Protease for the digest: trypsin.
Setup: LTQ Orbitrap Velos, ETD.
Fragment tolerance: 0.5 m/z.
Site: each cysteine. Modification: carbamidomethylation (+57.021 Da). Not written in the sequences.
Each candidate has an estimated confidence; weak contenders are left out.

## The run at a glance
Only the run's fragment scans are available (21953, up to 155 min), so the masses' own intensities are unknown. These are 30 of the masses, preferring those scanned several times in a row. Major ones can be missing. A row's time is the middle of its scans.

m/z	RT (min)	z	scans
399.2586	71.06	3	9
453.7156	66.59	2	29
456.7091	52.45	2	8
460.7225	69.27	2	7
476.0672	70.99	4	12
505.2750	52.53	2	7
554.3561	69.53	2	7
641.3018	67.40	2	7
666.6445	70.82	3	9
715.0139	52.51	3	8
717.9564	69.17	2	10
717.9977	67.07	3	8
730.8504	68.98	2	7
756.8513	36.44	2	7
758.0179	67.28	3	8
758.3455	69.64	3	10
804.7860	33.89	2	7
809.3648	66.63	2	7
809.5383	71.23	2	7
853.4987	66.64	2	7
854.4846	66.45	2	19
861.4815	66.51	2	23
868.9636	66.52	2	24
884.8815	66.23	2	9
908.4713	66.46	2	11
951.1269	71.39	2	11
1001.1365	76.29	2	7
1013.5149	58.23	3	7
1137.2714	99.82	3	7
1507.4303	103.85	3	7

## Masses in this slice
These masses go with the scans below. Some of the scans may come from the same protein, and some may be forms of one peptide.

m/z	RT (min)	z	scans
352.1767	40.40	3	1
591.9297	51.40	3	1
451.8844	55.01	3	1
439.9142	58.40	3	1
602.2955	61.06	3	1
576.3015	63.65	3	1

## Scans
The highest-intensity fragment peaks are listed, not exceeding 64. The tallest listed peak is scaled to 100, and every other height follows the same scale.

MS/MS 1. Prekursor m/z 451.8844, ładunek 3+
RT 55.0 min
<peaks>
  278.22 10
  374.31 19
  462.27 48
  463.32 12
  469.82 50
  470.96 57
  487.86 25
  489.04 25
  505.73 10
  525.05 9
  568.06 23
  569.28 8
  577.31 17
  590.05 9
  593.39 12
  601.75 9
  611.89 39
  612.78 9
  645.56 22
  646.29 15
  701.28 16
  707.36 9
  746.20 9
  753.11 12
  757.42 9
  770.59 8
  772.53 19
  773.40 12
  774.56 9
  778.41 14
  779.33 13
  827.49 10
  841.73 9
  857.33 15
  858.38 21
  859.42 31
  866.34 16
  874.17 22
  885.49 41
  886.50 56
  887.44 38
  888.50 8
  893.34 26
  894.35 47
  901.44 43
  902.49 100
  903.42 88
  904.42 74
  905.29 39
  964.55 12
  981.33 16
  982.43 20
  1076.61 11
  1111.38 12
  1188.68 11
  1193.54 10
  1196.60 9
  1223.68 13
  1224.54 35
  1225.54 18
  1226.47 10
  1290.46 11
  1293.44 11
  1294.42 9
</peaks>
Labelled peaks: z4 = 462.27; z11²⁺ = 611.89; c11 = 1224.54; c8 = 893.34; c3 = 374.31; z5 = 577.31; z8 = 866.34; z9 = 981.33; c7 = 778.41; c9 = 964.55; z2 = 278.22; c6 = 707.36
Candidate: DKLDAM(ox)ADALM(ox)K
ID confidence: almost certain, 99%
Other candidates: n/a

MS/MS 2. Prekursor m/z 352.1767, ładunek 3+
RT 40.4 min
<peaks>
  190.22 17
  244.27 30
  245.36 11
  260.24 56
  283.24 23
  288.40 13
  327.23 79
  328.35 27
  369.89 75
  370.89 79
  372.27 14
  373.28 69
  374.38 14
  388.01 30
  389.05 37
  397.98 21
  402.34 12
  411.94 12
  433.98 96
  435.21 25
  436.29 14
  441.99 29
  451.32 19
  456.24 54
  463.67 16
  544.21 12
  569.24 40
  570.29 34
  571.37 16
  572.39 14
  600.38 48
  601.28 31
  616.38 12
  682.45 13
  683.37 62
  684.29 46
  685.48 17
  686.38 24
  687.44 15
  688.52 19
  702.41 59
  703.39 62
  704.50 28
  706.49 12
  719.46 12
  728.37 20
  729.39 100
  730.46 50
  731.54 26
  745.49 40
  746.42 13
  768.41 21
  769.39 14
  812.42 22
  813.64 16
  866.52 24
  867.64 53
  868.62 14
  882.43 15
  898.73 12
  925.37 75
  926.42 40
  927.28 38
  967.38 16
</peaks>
Labelled peaks: z6 = 729.39; z7²⁺ = 433.98; c3 = 327.23; c8 = 925.37; z3 = 373.28; c6 = 683.37; c4 = 456.24; z5 = 600.38; c5 = 569.24; z2 = 244.27; z7 = 866.52; c7 = 812.42; c2 = 190.22
Candidate: GDHELNEIK
ID confidence: almost certain, 99%
Other candidates: n/a

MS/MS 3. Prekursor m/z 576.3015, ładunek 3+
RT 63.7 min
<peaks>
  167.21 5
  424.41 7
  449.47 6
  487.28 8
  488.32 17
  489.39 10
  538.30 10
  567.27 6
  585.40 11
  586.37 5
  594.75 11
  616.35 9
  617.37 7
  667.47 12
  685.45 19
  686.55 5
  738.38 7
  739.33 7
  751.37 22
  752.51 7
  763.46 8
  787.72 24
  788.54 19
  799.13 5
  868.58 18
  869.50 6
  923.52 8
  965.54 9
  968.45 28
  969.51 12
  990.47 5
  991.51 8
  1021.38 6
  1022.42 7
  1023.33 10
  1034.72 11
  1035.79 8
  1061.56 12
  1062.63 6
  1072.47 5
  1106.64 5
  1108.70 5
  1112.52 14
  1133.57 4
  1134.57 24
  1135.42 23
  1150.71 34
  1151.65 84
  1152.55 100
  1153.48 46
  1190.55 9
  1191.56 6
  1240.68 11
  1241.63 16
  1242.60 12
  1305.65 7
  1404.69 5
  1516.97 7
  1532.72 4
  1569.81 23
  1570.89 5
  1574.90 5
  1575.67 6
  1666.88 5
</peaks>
Labelled peaks: z14²⁺ = 787.72; c14 = 1569.81; c11 = 1241.63; c10 = 1112.52; c6 = 667.47; z9 = 1061.56; c5 = 538.30; z5 = 616.35; c9 = 965.54; z10 = 1190.55; z6 = 763.46; z4 = 487.28; c4 = 424.41; c7 = 738.38; z8 = 990.47
Candidate: HGIVNEAQVM(ox)ESLKR
ID confidence: almost certain, 99%
Other candidates: n/a

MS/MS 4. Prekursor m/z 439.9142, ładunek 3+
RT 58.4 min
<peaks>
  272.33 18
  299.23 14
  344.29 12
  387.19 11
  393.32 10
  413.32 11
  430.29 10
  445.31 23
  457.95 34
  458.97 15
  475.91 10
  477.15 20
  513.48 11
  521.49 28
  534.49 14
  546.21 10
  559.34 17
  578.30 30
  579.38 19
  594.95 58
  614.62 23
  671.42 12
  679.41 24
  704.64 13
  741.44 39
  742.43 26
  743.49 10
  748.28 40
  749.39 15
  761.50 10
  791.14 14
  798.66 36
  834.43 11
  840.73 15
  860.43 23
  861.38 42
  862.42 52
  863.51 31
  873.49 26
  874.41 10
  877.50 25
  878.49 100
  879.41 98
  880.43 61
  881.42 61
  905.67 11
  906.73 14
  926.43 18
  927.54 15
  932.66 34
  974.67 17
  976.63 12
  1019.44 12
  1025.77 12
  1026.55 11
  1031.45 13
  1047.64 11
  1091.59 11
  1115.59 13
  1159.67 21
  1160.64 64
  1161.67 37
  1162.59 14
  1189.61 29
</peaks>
Labelled peaks: c10 = 1160.64; z10²⁺ = 594.95; z6 = 741.44; z7 = 798.66; c8 = 932.66; c5 = 578.30; c4 or y9²⁺ = 521.49; c6 = 679.41; z8 = 926.43; z2 = 272.33; z9 = 1025.77; c9 = 1047.64; z3 = 387.19; z9²⁺ = 513.48; c3 = 393.32
Candidate: IYVQGTRPDIR
ID confidence: almost certain, 99%
Other candidates: n/a

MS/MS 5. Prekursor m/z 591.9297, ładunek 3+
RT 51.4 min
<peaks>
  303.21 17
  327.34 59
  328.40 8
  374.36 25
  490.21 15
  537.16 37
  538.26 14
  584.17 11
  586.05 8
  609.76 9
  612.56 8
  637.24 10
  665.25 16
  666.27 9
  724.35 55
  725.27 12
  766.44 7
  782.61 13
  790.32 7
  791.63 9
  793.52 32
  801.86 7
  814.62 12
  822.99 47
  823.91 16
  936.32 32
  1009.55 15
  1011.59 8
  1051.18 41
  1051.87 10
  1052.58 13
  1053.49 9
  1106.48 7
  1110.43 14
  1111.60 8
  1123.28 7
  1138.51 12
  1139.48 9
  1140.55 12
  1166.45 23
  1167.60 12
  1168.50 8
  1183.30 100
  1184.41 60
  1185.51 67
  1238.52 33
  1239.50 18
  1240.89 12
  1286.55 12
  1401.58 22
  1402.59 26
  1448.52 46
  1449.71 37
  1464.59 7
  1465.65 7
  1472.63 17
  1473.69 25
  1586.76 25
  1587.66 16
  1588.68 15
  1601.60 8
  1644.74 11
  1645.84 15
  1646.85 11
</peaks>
Labelled peaks: c3 = 327.34; c6 = 724.35; c15²⁺ = 822.99; z13 = 1448.52; z10 = 1051.18; z5 = 537.16; c11 = 1238.52; z14²⁺ = 793.52; z9 = 936.32; z4 = 374.36; c12 = 1401.58; c13 = 1472.63; z3 = 303.21; z6 = 665.25; c9 = 1009.55; c4 = 490.21; c10 = 1110.43; z11 = 1138.51; c15 = 1644.74; c5 = 637.24; z7 = 766.44
Candidate: ATHYM(ox)SDVATQYADGK
ID confidence: almost certain, 99%
Other candidates: n/a

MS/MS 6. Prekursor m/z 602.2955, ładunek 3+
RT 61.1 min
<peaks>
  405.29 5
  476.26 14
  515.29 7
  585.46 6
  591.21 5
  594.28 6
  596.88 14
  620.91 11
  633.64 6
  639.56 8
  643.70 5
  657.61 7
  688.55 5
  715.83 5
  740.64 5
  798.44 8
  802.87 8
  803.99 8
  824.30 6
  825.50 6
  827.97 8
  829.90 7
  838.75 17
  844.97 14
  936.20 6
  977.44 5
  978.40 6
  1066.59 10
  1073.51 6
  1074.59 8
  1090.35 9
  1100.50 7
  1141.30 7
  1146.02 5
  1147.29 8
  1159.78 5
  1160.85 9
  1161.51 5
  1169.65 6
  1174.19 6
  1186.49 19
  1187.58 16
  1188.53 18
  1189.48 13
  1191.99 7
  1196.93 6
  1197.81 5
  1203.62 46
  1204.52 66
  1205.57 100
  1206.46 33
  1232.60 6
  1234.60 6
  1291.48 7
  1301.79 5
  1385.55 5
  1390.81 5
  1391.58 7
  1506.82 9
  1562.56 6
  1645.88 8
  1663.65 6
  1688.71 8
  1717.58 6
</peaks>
Labelled peaks: c5 = 476.26; c10 = 1066.59; z5 = 515.29; c12 = 1234.60; c4 = 405.29; c6 = 591.21
Candidate: TQSAADVM(ox)TQAPGVVDAK
ID confidence: highly likely, 90%
Other candidates: n/a

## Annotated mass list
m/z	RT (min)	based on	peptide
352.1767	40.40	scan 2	GDHELNEIK
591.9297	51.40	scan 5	ATHYM(ox)SDVATQYADGK
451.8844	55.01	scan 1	DKLDAM(ox)ADALM(ox)K
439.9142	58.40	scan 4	IYVQGTRPDIR
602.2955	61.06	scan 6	TQSAADVM(ox)TQAPGVVDAK
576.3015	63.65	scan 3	HGIVNEAQVM(ox)ESLKR